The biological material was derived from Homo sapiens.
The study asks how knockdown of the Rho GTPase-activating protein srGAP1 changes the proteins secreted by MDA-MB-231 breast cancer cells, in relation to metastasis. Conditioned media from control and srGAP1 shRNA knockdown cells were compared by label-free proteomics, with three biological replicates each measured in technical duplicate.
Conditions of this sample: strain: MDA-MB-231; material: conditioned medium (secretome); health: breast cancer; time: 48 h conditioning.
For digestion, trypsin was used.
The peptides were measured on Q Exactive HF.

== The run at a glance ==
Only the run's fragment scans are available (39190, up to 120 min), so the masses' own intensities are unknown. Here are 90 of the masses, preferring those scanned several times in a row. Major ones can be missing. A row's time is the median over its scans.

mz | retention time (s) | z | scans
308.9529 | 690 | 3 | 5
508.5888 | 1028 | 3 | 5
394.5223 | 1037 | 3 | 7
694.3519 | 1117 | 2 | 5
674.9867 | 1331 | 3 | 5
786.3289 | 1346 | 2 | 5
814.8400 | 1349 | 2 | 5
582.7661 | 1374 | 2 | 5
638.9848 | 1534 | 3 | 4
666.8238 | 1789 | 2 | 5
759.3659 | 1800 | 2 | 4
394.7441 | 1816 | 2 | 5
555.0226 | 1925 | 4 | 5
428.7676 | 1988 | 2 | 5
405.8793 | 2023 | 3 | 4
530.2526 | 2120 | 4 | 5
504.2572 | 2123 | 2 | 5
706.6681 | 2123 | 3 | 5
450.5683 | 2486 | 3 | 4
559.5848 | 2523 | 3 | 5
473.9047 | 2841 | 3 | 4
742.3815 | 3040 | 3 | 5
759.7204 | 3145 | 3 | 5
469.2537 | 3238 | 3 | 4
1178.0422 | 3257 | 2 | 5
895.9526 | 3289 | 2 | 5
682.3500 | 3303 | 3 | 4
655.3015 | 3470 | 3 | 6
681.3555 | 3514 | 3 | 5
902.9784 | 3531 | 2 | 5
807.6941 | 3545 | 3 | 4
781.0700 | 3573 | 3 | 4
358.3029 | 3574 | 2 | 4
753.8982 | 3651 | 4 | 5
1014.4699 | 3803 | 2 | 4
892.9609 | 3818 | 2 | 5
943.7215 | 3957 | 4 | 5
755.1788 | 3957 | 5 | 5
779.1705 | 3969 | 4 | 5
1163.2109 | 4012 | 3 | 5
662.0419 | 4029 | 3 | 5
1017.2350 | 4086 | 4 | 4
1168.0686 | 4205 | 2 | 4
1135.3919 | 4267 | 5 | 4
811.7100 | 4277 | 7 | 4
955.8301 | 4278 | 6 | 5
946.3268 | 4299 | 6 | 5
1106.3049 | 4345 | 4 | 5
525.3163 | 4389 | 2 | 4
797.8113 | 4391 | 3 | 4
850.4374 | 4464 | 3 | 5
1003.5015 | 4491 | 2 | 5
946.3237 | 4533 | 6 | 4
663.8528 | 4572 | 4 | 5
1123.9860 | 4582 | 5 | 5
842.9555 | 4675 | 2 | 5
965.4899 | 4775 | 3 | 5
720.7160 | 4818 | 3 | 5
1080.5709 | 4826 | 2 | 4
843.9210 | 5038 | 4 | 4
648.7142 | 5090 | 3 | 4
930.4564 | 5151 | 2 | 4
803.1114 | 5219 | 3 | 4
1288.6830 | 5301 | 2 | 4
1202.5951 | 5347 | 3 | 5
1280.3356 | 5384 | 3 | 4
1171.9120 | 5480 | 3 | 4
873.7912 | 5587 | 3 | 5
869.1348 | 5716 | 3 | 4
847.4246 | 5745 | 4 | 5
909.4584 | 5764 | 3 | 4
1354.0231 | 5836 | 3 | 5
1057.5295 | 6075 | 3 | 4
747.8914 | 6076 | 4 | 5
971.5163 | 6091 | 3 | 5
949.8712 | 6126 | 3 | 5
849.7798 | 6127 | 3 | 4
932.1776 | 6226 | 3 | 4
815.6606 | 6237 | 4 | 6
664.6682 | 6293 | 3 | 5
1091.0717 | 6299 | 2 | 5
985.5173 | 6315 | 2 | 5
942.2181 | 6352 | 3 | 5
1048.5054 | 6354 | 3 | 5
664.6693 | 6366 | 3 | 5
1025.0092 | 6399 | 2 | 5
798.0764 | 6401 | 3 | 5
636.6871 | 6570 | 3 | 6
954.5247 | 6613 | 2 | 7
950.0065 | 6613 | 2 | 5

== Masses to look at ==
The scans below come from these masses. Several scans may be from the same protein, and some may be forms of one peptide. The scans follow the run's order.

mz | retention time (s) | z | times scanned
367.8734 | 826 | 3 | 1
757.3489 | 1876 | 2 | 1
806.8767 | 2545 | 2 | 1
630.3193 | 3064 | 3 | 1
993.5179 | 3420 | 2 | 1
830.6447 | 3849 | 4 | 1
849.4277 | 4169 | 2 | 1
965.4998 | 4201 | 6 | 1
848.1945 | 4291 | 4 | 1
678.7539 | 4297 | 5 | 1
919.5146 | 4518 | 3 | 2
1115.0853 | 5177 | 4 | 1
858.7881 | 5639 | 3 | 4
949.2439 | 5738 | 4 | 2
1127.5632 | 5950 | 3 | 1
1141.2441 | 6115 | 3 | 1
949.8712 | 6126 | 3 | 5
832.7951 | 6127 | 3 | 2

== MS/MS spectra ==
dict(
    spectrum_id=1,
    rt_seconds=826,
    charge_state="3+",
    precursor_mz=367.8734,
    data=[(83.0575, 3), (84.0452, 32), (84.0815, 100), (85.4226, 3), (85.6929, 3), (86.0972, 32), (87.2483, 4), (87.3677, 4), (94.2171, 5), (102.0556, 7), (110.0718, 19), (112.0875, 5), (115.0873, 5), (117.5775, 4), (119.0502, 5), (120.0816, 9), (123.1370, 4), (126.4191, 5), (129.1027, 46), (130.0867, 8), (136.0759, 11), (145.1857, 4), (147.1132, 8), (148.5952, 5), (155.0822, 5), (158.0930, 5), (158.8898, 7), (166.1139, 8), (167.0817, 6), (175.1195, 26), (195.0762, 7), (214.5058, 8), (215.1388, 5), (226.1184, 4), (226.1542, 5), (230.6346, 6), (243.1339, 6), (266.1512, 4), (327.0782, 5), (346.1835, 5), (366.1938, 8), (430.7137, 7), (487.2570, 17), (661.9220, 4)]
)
Fragment annotation: 84.0815 [K-NH3 immonium] | 84.0452 [E-H2O immonium] | 86.0972 [L/I immonium] | 175.1195 [y1] | 487.2570 [y8(2+)] | 166.1139 [y2(2+)] | 366.1938 [y6(2+)] | 430.7137 [y7(2+)] | 102.0556 [E immonium] | 230.6346 [y3(2+)] | 158.0930 [y1-NH3] | 112.0875 [R-NH3 immonium]
Shortlist:
#1 KLEAAEERR: very high

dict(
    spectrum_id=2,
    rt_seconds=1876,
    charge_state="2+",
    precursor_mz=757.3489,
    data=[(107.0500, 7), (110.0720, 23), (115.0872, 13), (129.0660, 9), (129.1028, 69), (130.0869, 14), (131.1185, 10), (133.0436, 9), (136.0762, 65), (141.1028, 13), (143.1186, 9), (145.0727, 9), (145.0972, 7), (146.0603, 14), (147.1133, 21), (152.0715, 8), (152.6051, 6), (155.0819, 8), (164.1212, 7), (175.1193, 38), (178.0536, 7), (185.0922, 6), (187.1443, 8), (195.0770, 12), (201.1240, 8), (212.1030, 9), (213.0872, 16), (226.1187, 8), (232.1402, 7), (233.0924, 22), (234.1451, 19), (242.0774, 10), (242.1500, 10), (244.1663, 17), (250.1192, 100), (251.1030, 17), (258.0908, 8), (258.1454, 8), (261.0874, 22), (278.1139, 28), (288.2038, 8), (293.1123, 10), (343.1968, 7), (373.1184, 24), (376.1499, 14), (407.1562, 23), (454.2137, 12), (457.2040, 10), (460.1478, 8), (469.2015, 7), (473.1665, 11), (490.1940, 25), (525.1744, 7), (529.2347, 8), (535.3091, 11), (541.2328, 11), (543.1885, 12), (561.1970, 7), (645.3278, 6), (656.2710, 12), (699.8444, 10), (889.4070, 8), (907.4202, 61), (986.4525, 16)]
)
Fragment annotation: 250.1192 [a2] | 129.1028 [y1-H2O] | 136.0762 [Y immonium] | 907.4202 [y8] | 278.1139 [b2] | 490.1940 [b4-H2O] | 373.1184 [internal-PC[Carbamidomethyl]D] | 407.1562 [b3] | 261.0874 [b2-NH3] | 147.1133 [y1] | 234.1451 [y2] | 130.0869 [y1-NH3] | 454.2137 [y8(2+)] | 535.3091 [y5] | 133.0436 [C(cam) immonium] | 889.4070 [y8-H2O] | 460.1478 [internal-PC[Carbamidomethyl]DS] | 561.1970 [internal-PC[Carbamidomethyl]DST]
Shortlist:
#1 NYETVPC[Carbamidomethyl]DSTISK: very high

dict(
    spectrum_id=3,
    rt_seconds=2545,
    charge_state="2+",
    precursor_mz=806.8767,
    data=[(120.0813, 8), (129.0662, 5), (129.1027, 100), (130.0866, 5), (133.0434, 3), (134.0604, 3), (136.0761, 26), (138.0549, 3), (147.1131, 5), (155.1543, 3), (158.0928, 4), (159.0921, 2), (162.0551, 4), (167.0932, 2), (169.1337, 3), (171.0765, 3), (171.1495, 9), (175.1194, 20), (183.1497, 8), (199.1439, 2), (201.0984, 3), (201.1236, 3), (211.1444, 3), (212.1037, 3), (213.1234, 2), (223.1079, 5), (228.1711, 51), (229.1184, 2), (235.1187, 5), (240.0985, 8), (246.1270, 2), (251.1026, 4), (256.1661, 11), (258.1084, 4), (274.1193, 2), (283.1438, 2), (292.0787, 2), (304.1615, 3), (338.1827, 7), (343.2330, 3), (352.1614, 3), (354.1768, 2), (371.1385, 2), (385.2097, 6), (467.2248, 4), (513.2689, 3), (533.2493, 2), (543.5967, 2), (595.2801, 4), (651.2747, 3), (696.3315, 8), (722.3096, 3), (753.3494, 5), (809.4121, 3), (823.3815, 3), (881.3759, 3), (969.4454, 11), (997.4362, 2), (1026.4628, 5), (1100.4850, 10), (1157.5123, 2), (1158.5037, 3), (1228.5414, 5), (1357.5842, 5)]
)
Fragment annotation: 129.1027 [a1] | 228.1711 [a2] | 136.0761 [Y immonium] | 175.1194 [y1] | 256.1661 [b2] | 969.4454 [y7] | 1100.4850 [y8] | 240.0985 [internal-EQ-H2O] | 696.3315 [y5] | 385.2097 [b3] | 1357.5842 [y10] | 1228.5414 [y9] | 467.2248 [y3] | 158.0928 [y1-NH3] | 258.1084 [internal-EQ] | 595.2801 [y4] | 304.1615 [y2] | 809.4121 [y6] | 201.1236 [internal-VE-CO] | 513.2689 [b4] | 133.0434 [C(cam) immonium] | 292.0787 [internal-MC[Carbamidomethyl]] | 229.1184 [internal-VE]
Shortlist:
#1 [Carbamidomethyl]-VVEQMC[Carbamidomethyl]ITQYER: moderate

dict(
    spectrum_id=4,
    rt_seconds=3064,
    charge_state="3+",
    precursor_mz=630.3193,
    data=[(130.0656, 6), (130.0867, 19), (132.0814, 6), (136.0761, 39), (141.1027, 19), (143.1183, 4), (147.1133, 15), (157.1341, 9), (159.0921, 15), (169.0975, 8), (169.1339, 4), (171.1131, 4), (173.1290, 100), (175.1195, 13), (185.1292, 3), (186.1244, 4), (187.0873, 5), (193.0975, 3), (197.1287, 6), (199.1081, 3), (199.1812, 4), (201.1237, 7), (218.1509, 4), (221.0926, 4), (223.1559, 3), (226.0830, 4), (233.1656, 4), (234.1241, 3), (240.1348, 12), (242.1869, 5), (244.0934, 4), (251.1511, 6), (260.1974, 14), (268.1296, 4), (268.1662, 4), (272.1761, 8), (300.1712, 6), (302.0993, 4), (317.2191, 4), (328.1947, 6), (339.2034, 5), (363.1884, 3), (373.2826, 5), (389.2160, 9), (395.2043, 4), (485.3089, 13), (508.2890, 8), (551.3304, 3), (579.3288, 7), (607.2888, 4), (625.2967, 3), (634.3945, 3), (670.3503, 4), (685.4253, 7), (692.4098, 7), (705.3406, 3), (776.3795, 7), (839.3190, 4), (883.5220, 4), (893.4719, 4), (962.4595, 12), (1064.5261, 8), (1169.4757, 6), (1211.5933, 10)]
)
Fragment annotation: 173.1290 [a2] | 136.0761 [Y immonium] | 130.0867 [y1-NH3] | 147.1133 [y1] | 260.1974 [y2] | 1211.5933 [y9] | 1064.5261 [y8] | 201.1237 [b2] | 242.1869 [y2-H2O] | 373.2826 [y3] | 221.0926 [internal-YG] | 670.3503 [y10(2+)] | 302.0993 [internal-DE[Carbamidomethyl]] | 193.0975 [internal-YG-CO] | 634.3945 [y5]
Shortlist:
#1 SIYGEKFEDE[Carbamidomethyl]NFILK: very low
#2 SIYGEKFED[Carbamidomethyl]ENFILK: very low
#3 SIYGEKFE[Carbamidomethyl]DENFILK: very low

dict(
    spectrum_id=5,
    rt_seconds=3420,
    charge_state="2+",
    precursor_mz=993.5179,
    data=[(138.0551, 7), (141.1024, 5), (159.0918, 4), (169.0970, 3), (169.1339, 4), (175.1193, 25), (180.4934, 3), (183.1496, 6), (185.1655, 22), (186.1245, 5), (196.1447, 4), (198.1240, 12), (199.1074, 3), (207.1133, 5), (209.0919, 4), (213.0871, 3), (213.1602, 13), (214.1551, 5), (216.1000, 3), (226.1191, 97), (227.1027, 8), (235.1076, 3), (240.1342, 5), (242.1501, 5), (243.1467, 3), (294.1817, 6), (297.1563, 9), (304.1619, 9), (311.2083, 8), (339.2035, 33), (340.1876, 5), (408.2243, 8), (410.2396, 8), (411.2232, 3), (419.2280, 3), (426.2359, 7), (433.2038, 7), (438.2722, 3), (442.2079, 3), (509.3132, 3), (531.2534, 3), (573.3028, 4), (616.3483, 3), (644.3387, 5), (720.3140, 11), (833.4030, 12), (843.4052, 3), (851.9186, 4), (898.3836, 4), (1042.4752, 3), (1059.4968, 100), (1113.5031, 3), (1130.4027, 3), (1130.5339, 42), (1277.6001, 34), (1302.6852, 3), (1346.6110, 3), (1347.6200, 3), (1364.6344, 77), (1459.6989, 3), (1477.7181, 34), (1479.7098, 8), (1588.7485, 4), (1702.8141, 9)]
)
Fragment annotation: 1059.4968 [y9] | 226.1191 [internal-PQ] | 1364.6344 [y12] | 1130.5339 [y10] | 1277.6001 [y11] | 1477.7181 [y13] | 339.2035 [internal-PQI] | 175.1193 [y1] | 185.1655 [a2] | 213.1602 [b2] | 198.1240 [internal-PQ-CO] | 833.4030 [y7] | 720.3140 [y6] | 304.1619 [y2] | 297.1563 [internal-APQ] | 410.2396 [internal-LAPQ] | 227.1027 [internal-PE] | 433.2038 [y3] | 426.2359 [internal-PQIS] | 141.1024 [internal-AP-CO] | 242.1501 [internal-QI] | 214.1551 [internal-QI-CO] | 644.3387 [internal-PQISFA] | 207.1133 [internal-SF-CO] | 340.1876 [internal-PEI] | 209.0919 [internal-PE-H2O] | 573.3028 [internal-PQISF] | 1588.7485 [y14-NH3] | 851.9186 [y15(2+)] | 1459.6989 [y13-H2O] | 199.1074 [internal-PE-CO] | 1113.5031 [y10-NH3] | 1347.6200 [y12-NH3] | 843.4052 [y15-NH3(2+)] | 235.1076 [internal-SF] | 169.0970 [internal-AP] | 509.3132 [b5] | 419.2280 [internal-ISFA] | 1042.4752 [y9-NH3] | 411.2232 [internal-APEI]
Shortlist:
#1 VLAPQISFAPEIASEEER: very high

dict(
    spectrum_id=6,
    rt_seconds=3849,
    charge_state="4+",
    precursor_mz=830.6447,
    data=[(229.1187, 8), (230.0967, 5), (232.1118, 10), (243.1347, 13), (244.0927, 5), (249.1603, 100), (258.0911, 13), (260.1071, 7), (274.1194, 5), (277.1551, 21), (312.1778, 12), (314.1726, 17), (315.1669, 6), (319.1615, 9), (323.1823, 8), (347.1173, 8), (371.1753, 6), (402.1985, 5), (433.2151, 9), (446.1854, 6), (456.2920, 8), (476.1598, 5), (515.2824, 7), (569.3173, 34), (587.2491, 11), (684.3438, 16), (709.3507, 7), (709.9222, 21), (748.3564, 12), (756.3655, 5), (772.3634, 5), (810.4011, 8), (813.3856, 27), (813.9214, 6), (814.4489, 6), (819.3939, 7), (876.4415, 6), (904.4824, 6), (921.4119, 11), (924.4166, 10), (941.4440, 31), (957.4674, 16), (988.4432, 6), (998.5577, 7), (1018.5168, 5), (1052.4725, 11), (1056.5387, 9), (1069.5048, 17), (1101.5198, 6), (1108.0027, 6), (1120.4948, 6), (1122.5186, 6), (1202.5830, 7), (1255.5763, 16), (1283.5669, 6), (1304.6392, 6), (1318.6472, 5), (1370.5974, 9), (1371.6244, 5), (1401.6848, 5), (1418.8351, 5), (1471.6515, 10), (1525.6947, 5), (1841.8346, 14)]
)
Fragment annotation: 249.1603 [a2] | 569.3173 [y5] | 941.4440 [y8] | 813.3856 [y7] | 277.1551 [b2] | 1069.5048 [y9] | 1255.5763 [y10] | 684.3438 [y6] | 1841.8346 [y15] | 243.1347 [internal-LE] | 258.0911 [internal-PC[Carbamidomethyl]] | 748.3564 [y19(3+)] | 312.1778 [y2] | 1052.4725 [y9-NH3] | 587.2491 [internal-PC[Carbamidomethyl]ITD] | 921.4119 [y15(2+)] | 1471.6515 [y12] | 924.4166 [y8-NH3] | 232.1118 [internal-C[Carbamidomethyl]V-CO] | 1370.5974 [y11] | 347.1173 [internal-WC[Carbamidomethyl]] | 260.1071 [internal-C[Carbamidomethyl]V] | 371.1753 [internal-PC[Carbamidomethyl]I] | 315.1669 [internal-DKA] | 446.1854 [internal-WC[Carbamidomethyl]V] | 402.1985 [internal-SDKA] | 476.1598 [internal-EWC[Carbamidomethyl]] | 230.0967 [internal-PC[Carbamidomethyl]-CO]
Shortlist:
#1 YILEWC[Carbamidomethyl]VLSDKAPC[Carbamidomethyl]ITDWQQEDGTVHR: high

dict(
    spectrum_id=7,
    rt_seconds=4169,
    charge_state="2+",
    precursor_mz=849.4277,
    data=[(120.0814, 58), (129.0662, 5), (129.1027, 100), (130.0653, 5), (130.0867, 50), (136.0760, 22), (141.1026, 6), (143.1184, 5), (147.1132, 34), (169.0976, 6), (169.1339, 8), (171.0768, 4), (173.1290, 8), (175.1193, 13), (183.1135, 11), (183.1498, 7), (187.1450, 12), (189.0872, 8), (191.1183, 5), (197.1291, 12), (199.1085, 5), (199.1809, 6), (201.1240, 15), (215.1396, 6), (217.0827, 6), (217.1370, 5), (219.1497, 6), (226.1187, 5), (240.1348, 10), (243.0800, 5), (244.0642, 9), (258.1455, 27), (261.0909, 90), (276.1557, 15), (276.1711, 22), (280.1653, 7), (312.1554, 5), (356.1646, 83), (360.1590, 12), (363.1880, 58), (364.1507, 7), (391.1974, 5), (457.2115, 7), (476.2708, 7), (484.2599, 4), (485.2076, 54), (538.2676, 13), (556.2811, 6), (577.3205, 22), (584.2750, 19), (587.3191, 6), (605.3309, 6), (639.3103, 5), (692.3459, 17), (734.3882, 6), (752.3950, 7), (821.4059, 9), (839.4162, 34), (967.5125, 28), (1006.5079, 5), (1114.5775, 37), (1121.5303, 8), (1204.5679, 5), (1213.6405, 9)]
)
Fragment annotation: 129.1027 [y1-H2O] | 261.0909 [internal-ME] | 356.1646 [b3] | 363.1880 [y3] | 120.0814 [F immonium] | 485.2076 [b4] | 130.0867 [y1-NH3] | 1114.5775 [y9] | 839.4162 [y7] | 147.1132 [y1] | 967.5125 [y8] | 258.1455 [y2-H2O] | 276.1711 [internal-FK] | 577.3205 [y5] | 584.2750 [b5] | 692.3459 [y6] | 276.1557 [y2] | 201.1240 [internal-IS] | 538.2676 [internal-FKFD] | 197.1291 [a2] | 360.1590 [internal-MEV] | 187.1450 [internal-TI-CO] | 183.1135 [internal-IS-H2O] | 821.4059 [y7-H2O] | 1213.6405 [y10] | 173.1290 [internal-IS-CO] | 1121.5303 [b9] | 189.0872 [internal-DT-CO] | 457.2115 [a4] | 364.1507 [internal-FDT] | 476.2708 [y4] | 217.0827 [internal-DT] | 556.2811 [a5] | 215.1396 [internal-TI] | 391.1974 [internal-KFD] | 1006.5079 [b8] | 243.0800 [internal-ME-H2O] | 1204.5679 [b10-H2O] | 484.2599 [y8(2+)]
Shortlist:
#1 [Gln->pyro-Glu]-QLMEVFKFDTISEK: very high

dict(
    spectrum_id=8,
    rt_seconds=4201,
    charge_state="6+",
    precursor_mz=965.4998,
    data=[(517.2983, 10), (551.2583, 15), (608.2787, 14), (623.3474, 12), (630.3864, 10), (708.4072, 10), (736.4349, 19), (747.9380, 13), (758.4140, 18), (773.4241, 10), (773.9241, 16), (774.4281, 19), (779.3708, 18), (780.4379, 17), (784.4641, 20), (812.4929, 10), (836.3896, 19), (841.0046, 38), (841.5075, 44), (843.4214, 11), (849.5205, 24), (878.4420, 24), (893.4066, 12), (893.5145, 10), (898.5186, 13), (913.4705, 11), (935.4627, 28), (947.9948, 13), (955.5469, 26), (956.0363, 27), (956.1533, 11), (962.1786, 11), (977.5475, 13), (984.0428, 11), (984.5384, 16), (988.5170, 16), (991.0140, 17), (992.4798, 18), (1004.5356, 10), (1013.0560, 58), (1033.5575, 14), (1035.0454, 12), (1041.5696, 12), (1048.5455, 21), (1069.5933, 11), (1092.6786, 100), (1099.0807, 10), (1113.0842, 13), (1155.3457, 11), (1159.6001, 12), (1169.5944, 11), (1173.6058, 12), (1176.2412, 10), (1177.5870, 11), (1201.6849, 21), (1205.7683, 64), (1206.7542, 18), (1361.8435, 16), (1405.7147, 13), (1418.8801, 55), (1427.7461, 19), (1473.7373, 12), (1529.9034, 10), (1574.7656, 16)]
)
Fragment annotation: no assignments
Shortlist: no peptide assigned

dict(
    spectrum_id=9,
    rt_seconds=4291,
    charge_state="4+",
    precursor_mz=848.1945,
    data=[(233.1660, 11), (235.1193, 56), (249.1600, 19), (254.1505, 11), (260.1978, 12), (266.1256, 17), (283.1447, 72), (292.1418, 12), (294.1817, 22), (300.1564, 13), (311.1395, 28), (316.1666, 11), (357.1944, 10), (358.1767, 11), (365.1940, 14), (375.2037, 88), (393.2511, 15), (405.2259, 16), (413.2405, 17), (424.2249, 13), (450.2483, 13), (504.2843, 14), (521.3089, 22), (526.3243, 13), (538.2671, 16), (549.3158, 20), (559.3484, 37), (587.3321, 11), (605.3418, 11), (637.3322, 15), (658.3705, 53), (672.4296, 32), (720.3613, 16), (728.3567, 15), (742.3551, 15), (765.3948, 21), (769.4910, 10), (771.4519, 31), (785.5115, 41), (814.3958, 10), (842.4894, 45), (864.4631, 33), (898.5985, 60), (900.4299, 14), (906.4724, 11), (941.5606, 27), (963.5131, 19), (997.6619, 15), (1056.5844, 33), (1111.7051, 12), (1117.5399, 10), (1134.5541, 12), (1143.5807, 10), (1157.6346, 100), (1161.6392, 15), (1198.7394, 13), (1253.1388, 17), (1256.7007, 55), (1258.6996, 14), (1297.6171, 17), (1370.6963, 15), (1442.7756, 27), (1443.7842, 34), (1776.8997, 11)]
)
Fragment annotation: 1157.6346 [y10] | 375.2037 [b3] | 283.1447 [internal-FY-CO] | 235.1193 [internal-PH] | 1256.7007 [y11] | 658.3705 [y5] | 842.4894 [y7] | 1443.7842 [y12 iso1] | 1056.5844 [y9] | 771.4519 [y6] | 311.1395 [internal-FY] | 941.5606 [y8] | 1442.7756 [y12] | 521.3089 [y4] | 294.1817 [y2] | 1253.1388 [y22(2+)] | 266.1256 [internal-HQ] | 405.2259 [internal-LPHG] | 538.2671 [b4] | 393.2511 [y3] | 365.1940 [internal-HQV] | 504.2843 [y4-NH3] | 450.2483 [internal-ALHQ] | 424.2249 [internal-LFY] | 292.1418 [internal-PHG] | 358.1767 [b3-NH3] | 605.3418 [internal-PHGLSI] | 1776.8997 [y15] | 357.1944 [b3-H2O]
Shortlist:
#1 NLFYLPHGLSIDKDGNYWVTDVALHQVFK: very high
Likely also present: VATAQDDITGDGTTSNVLIIGELLK, 3+, precursor 848.79. Ions: 260.1978 [y2] | 559.3484 [y5] | 672.4296 [y6] | 785.5115 [y7] | 814.3958 [b8] | 898.5985 [y8] | 997.6619 [y9] | 1111.7051 [y10] | 1198.7394 [y11]

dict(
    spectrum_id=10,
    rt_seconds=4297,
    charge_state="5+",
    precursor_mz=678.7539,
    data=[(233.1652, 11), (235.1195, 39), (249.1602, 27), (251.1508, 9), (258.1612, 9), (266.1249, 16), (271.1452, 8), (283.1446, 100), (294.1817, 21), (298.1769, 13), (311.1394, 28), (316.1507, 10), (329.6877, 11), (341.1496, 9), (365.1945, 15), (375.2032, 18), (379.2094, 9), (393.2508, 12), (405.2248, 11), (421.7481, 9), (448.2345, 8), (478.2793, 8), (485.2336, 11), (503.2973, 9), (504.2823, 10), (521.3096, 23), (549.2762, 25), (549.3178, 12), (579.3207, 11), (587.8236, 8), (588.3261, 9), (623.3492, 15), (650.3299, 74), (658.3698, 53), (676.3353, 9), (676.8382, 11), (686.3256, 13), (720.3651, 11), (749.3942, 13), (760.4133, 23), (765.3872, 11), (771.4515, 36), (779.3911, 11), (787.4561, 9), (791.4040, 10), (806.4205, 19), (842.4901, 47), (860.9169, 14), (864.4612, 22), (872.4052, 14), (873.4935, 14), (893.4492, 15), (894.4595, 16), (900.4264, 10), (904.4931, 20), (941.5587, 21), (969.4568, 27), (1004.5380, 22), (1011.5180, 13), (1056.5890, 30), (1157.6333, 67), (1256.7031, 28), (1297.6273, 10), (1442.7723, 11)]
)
Same neutral mass as scan 9, in a different charge state and at about the same time. Shared peaks include that scan's y5, y6, y7, y8, y9, y10, y11 and y12.
Fragment annotation: 1157.6333 [y10] | 658.3698 [y5] | 842.4901 [y7] | 771.4515 [y6] | 1056.5890 [y9] | 1256.7031 [y11] | 521.3096 [y4] | 941.5587 [y8] | 294.1817 [y2] | 375.2032 [b3] | 365.1945 [internal-HQV] | 393.2508 [y3] | 405.2248 [internal-LPHG] | 579.3207 [y10(2+)] | 329.6877 [y5(2+)] | 1442.7723 [y12] | 504.2823 [y4-NH3] | 316.1507 [internal-SID] | 503.2973 [y4-H2O] | 421.7481 [y7(2+)] | 379.2094 [internal-LHQ] | 478.2793 [internal-LHQV]
Shortlist:
#1 NLFYLPHGLSIDKDGNYWVTDVALHQVFK: high

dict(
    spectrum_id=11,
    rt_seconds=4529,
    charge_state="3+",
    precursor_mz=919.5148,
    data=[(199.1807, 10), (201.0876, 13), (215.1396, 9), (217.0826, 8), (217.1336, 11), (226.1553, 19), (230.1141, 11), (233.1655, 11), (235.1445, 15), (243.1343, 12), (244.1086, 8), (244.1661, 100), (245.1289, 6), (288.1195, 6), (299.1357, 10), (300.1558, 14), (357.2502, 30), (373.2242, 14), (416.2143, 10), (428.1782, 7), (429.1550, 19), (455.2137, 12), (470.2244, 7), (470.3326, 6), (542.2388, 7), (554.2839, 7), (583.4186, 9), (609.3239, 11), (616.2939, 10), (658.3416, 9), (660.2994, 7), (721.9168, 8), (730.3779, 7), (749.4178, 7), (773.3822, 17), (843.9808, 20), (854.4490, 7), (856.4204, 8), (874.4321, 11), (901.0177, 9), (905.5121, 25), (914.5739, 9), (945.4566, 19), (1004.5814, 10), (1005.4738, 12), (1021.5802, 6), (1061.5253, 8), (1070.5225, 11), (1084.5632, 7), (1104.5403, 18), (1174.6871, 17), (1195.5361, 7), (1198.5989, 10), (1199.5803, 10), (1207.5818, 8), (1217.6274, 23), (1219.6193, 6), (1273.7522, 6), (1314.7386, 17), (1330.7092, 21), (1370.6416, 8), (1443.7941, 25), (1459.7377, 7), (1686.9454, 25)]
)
Fragment annotation: 244.1661 [y2] | 357.2502 [y3] | 1686.9454 [y15] | 843.9808 [y15(2+)] | 226.1553 [y2-H2O] | 1314.7386 [y12] | 300.1558 [b3] | 373.2242 [internal-PFK] | 616.2939 [b6] | 416.2143 [internal-STQV] | 914.5739 [y8] | 583.4186 [y5] | 721.9168 [y13(2+)] | 660.2994 [internal-PFKGDD] | 470.2244 [b5-H2O] | 1021.5802 [y18(2+)] | 288.1195 [internal-AES] | 470.3326 [y4]
Shortlist:
#1 VAESTQVLELPFKGDDITMVLILPK: high
Likely also present: LVDTFLEDVKNLYHSEAFSINFR, 3+, precursor 919.80. Ions: 854.4490 [y7] | 1070.5225 [y9] | 1207.5818 [y10] | 1370.6416 [y11]

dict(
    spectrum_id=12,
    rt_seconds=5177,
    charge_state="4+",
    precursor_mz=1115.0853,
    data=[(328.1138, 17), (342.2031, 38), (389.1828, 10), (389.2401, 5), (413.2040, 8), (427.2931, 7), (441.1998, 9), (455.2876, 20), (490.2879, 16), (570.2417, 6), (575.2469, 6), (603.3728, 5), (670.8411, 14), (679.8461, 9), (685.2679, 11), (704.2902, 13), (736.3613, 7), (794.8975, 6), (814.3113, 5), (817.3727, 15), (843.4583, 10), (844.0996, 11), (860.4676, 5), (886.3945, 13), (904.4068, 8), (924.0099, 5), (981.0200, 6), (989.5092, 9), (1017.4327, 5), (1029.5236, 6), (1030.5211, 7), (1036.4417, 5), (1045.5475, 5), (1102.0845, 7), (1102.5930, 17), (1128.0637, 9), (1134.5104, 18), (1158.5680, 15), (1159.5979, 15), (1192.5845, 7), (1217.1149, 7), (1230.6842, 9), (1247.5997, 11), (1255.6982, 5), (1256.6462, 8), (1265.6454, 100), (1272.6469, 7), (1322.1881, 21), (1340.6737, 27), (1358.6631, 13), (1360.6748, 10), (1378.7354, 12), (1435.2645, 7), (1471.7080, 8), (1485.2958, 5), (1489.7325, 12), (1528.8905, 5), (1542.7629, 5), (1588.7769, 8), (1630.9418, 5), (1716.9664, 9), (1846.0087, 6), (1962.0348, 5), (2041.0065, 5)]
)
Fragment annotation: 1265.6454 [y22(2+)] | 342.2031 [b3] | 1340.6737 [b12-H2O] | 1322.1881 [y23(2+)] | 455.2876 [b4] | 328.1138 [internal-PDD] | 1102.5930 [y9] | 490.2879 [y4] | 1158.5680 [b10] | 1159.5979 [y20(2+)] | 1358.6631 [b12] | 704.2902 [internal-PYQGEE] | 1378.7354 [y24(2+)] | 1489.7325 [b13] | 685.2679 [internal-PDDIED] | 844.0996 [y22(3+)] | 389.1828 [internal-PYQ] | 843.4583 [b7] | 989.5092 [y8] | 1716.9664 [y15] | 1230.6842 [y10] | 441.1998 [internal-LPDD] | 1256.6462 [y22-H2O(2+)] | 1471.7080 [b13-H2O] | 1588.7769 [b14] | 1102.0845 [y19(2+)] | 1217.1149 [y21(2+)] | 1435.2645 [y25(2+)] | 1030.5211 [b9 iso1] | 427.2931 [a4] | 575.2469 [internal-PYQGE] | 570.2417 [internal-PDDIE] | 1846.0087 [y16] | 1029.5236 [b9] | 981.0200 [y17(2+)] | 1528.8905 [y13] | 389.2401 [y3] | 1045.5475 [y18(2+)] | 860.4676 [y7] | 603.3728 [y5]
Shortlist:
#1 VLELPYQGEELSMVILLPDDIEDESTGLKKIEEQLTLEK: very high

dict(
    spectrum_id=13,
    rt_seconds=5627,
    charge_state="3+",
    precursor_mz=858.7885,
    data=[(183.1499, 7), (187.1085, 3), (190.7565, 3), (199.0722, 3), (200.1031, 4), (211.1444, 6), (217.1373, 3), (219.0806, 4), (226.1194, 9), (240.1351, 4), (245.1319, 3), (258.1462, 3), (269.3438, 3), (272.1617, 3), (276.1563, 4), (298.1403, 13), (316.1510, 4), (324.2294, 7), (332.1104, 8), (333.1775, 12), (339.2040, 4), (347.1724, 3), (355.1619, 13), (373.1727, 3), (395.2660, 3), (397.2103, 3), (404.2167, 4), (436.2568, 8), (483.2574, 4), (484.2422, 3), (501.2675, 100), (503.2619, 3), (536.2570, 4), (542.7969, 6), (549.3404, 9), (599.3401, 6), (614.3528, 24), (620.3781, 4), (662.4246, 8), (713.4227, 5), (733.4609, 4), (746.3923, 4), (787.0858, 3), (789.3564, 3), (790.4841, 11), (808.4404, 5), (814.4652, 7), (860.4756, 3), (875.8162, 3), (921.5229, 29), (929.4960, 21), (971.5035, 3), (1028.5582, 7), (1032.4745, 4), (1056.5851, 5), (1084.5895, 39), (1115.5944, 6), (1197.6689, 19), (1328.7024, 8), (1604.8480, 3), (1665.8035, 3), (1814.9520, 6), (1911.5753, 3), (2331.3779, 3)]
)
Fragment annotation: 501.2675 [y5] | 1084.5895 [b10] | 921.5229 [b9] | 614.3528 [y6] | 929.4960 [y9] | 1197.6689 [b11] | 355.1619 [internal-PAGE] | 333.1775 [y3] | 790.4841 [b8] | 226.1194 [internal-PQ] | 549.3404 [b5] | 1328.7024 [b12] | 662.4246 [b6] | 436.2568 [b4] | 814.4652 [y8] | 183.1499 [a2] | 1028.5582 [y10] | 324.2294 [internal-PLI] | 1115.5944 [y11] | 211.1444 [b2] | 713.4227 [y7] | 316.1510 [y3-NH3] | 483.2574 [y5-H2O] | 339.2040 [b3] | 276.1563 [y2] | 733.4609 [b7] | 404.2167 [y4] | 219.0806 [internal-MS] | 620.3781 [internal-PQPLIA] | 217.1373 [internal-LM-CO] | 258.1462 [y2-H2O] | 395.2660 [internal-PLIA] | 187.1085 [internal-SV] | 484.2422 [y5-NH3] | 245.1319 [internal-LM]
Shortlist:
#1 LPQPLIAGMYLMMSVDTVIPAGEK: very high

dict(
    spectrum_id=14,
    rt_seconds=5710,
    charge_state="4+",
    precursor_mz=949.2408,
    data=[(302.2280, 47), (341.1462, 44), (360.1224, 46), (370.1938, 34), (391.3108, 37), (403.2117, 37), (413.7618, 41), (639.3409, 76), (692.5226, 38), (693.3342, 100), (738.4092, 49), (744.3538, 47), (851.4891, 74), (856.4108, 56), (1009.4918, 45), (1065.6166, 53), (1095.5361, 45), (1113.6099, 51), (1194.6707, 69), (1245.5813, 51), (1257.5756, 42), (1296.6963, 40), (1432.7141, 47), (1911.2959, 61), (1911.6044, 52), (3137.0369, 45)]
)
Fragment annotation: 639.3409 [y5] | 851.4891 [y7] | 1194.6707 [y10] | 1065.6166 [y9] | 1113.6099 [b10] | 738.4092 [y6] | 360.1224 [internal-PDM[Oxidation]] | 403.2117 [y3]
Shortlist:
#1 TLAKVEQELTPDM[Oxidation]LQEWLDELTETLLVVHMPR: low

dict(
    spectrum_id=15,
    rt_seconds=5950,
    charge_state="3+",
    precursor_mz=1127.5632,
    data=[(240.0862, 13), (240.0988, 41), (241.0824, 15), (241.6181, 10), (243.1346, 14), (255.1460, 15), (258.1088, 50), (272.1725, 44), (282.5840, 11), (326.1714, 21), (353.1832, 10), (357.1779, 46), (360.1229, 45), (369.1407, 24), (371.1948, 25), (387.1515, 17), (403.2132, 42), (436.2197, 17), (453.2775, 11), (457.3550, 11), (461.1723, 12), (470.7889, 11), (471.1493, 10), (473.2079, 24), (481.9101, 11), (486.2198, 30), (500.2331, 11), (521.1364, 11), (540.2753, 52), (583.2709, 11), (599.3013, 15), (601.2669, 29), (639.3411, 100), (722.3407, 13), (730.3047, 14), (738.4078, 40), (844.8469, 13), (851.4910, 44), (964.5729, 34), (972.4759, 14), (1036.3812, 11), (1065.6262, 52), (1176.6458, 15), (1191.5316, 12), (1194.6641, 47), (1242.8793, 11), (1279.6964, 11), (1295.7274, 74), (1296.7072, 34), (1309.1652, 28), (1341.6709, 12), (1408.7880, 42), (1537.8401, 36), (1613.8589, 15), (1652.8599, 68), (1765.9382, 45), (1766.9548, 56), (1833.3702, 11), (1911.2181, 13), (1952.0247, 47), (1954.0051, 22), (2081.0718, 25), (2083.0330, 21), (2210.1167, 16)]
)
Fragment annotation: 639.3411 [y5] | 1295.7274 [y11] | 1652.8599 [y14] | 1766.9548 [y15 iso1] | 1065.6262 [y9] | 540.2753 [y4] | 258.1088 [internal-EQ] | 1952.0247 [y16] | 1194.6641 [y10] | 357.1779 [b3] | 360.1229 [internal-PDM[Oxidation]] | 1765.9382 [y15] | 272.1725 [y2] | 851.4910 [y7] | 1408.7880 [y12] | 403.2132 [y3] | 240.0988 [internal-EQ-H2O] | 738.4078 [y6] | 1537.8401 [y13] | 964.5729 [y8] | 486.2198 [b4] | 601.2669 [internal-PDM[Oxidation]LQ] | 2081.0718 [y17] | 371.1948 [internal-QEL] | 473.2079 [internal-PDM[Oxidation]L] | 369.1407 [internal-EQE-H2O] | 387.1515 [internal-EQE] | 599.3013 [b5] | 1176.6458 [y10-H2O] | 255.1460 [y2-NH3] | 243.1346 [internal-EL] | 730.3047 [internal-PDM[Oxidation]LQE] | 461.1723 [internal-TPDM[Oxidation]] | 500.2331 [internal-EQEL] | 353.1832 [internal-QEL-H2O]
Shortlist:
#1 VEQELTPDM[Oxidation]LQEWLDELTETLLVVHMPR: very high

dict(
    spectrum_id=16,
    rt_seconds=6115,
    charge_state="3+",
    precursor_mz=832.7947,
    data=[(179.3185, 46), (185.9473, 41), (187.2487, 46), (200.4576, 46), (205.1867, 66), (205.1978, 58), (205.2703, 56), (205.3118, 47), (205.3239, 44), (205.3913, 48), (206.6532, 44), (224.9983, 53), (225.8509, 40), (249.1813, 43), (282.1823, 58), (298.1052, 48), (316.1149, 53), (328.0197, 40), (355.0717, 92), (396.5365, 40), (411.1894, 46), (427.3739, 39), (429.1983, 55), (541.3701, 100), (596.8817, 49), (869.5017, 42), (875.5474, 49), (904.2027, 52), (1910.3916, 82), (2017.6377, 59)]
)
Fragment annotation: 541.3701 [y5] | 429.1983 [b4] | 316.1149 [b3] | 298.1052 [b3-H2O] | 411.1894 [b4-H2O]
Shortlist:
#1 EADLVIFQFPLYWFSVPAILK: low

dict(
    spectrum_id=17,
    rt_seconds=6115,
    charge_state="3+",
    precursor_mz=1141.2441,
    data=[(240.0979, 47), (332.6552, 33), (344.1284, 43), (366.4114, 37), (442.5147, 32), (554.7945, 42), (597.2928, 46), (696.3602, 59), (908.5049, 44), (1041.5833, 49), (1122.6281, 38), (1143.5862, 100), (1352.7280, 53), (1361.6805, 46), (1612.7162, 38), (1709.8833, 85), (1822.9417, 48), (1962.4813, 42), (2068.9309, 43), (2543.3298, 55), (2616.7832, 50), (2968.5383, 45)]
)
Fragment annotation: 1709.8833 [y14] | 696.3602 [y5] | 1352.7280 [y11] | 1822.9417 [y15] | 1361.6805 [y22(2+)] | 597.2928 [y4] | 908.5049 [y7] | 344.1284 [internal-PDM] | 1122.6281 [y9]
Shortlist:
#1 VEQELTPDMLQEWLDELTETLLVVH[Carbamidomethyl]MPR: very low

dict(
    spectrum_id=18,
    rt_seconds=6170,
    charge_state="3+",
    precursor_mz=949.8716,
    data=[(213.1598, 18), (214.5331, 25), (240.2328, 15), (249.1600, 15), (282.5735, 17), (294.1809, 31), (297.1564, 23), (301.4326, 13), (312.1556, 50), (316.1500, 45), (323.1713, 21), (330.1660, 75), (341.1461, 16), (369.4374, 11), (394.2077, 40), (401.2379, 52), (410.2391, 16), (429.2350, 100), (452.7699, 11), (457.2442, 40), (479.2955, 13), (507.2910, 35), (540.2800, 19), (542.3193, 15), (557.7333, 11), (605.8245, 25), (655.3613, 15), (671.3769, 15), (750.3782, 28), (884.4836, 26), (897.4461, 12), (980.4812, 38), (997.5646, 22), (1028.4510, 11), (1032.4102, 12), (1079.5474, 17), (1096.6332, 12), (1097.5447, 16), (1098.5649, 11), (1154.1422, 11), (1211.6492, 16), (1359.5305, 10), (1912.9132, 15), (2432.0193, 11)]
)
Fragment annotation: 429.2350 [b4] | 330.1660 [b3] | 401.2379 [a4] | 312.1556 [b3-H2O] | 316.1500 [internal-TDV] | 457.2442 [y3] | 394.2077 [internal-PPQA] | 507.2910 [internal-PPQAI] | 294.1809 [y2] | 884.4836 [y7] | 297.1564 [internal-PQA] | 997.5646 [y8] | 323.1713 [internal-PPQ] | 410.2391 [internal-PQAI] | 671.3769 [y5] | 542.3193 [b5] | 1096.6332 [y9]
Shortlist:
#1 ITDVIPPQAINEFTVLVLVNTIYFK: high

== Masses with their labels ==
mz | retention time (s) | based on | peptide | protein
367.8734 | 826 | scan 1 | KLEAAEERR | STMN1 (or a close relative)
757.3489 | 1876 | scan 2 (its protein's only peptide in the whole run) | NYETVPC[Carbamidomethyl]DSTISK | ADGRG6 (rests on one peptide)
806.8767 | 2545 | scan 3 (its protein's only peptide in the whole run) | [Carbamidomethyl]-VVEQMC[Carbamidomethyl]ITQYER (uncertain) | PRNP, if the peptide is right (rests on one peptide)
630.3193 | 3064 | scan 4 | SIYGEKFEDE[Carbamidomethyl]NFILK (only a guess) | PPIA, if the peptide is right
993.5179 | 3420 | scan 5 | VLAPQISFAPEIASEEER | NQO2
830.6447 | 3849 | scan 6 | YILEWC[Carbamidomethyl]VLSDKAPC[Carbamidomethyl]ITDWQQEDGTVHR | IL6ST
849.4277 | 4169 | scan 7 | [Gln->pyro-Glu]-QLMEVFKFDTISEK | SERPINC1 of Bos taurus, a contaminant
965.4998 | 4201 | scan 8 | no label | -
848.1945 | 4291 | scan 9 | NLFYLPHGLSIDKDGNYWVTDVALHQVFK | PAM
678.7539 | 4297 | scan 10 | NLFYLPHGLSIDKDGNYWVTDVALHQVFK | PAM
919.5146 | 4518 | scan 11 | VAESTQVLELPFKGDDITMVLILPK | SERPINC1 of Bos taurus, a contaminant
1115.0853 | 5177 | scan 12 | VLELPYQGEELSMVILLPDDIEDESTGLKKIEEQLTLEK | SERPINB1
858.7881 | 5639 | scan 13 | LPQPLIAGMYLMMSVDTVIPAGEK | PAM
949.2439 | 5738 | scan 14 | TLAKVEQELTPDM[Oxidation]LQEWLDELTETLLVVHMPR (uncertain) | SERPINC1 of Bos taurus, a contaminant, if the peptide is right
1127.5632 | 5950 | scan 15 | VEQELTPDM[Oxidation]LQEWLDELTETLLVVHMPR | SERPINC1 of Bos taurus, a contaminant
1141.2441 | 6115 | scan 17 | VEQELTPDMLQEWLDELTETLLVVH[Carbamidomethyl]MPR (only a guess) | SERPINC1 of Bos taurus, a contaminant, if the peptide is right
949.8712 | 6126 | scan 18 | ITDVIPPQAINEFTVLVLVNTIYFK | SERPINC1 of Bos taurus, a contaminant
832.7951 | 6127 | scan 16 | EADLVIFQFPLYWFSVPAILK (uncertain) | NQO2, if the peptide is right

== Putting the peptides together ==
- Scans 7, 11, 15 and 18: 4 peptides of Antithrombin-III (SERPINC1, P41361, Bos taurus), a common contaminant. These scans cover residues 134-147, 231-255, 296-320 and 328-355 of its 465 residues. Scans 14 and 17 may belong here too.
- Scans 9, 10 and 13: 2 peptides of Peptidyl-glycine alpha-amidating monooxygenase (PAM, P19021). These scans cover residues 191-214 and 576-604 of its 973 residues.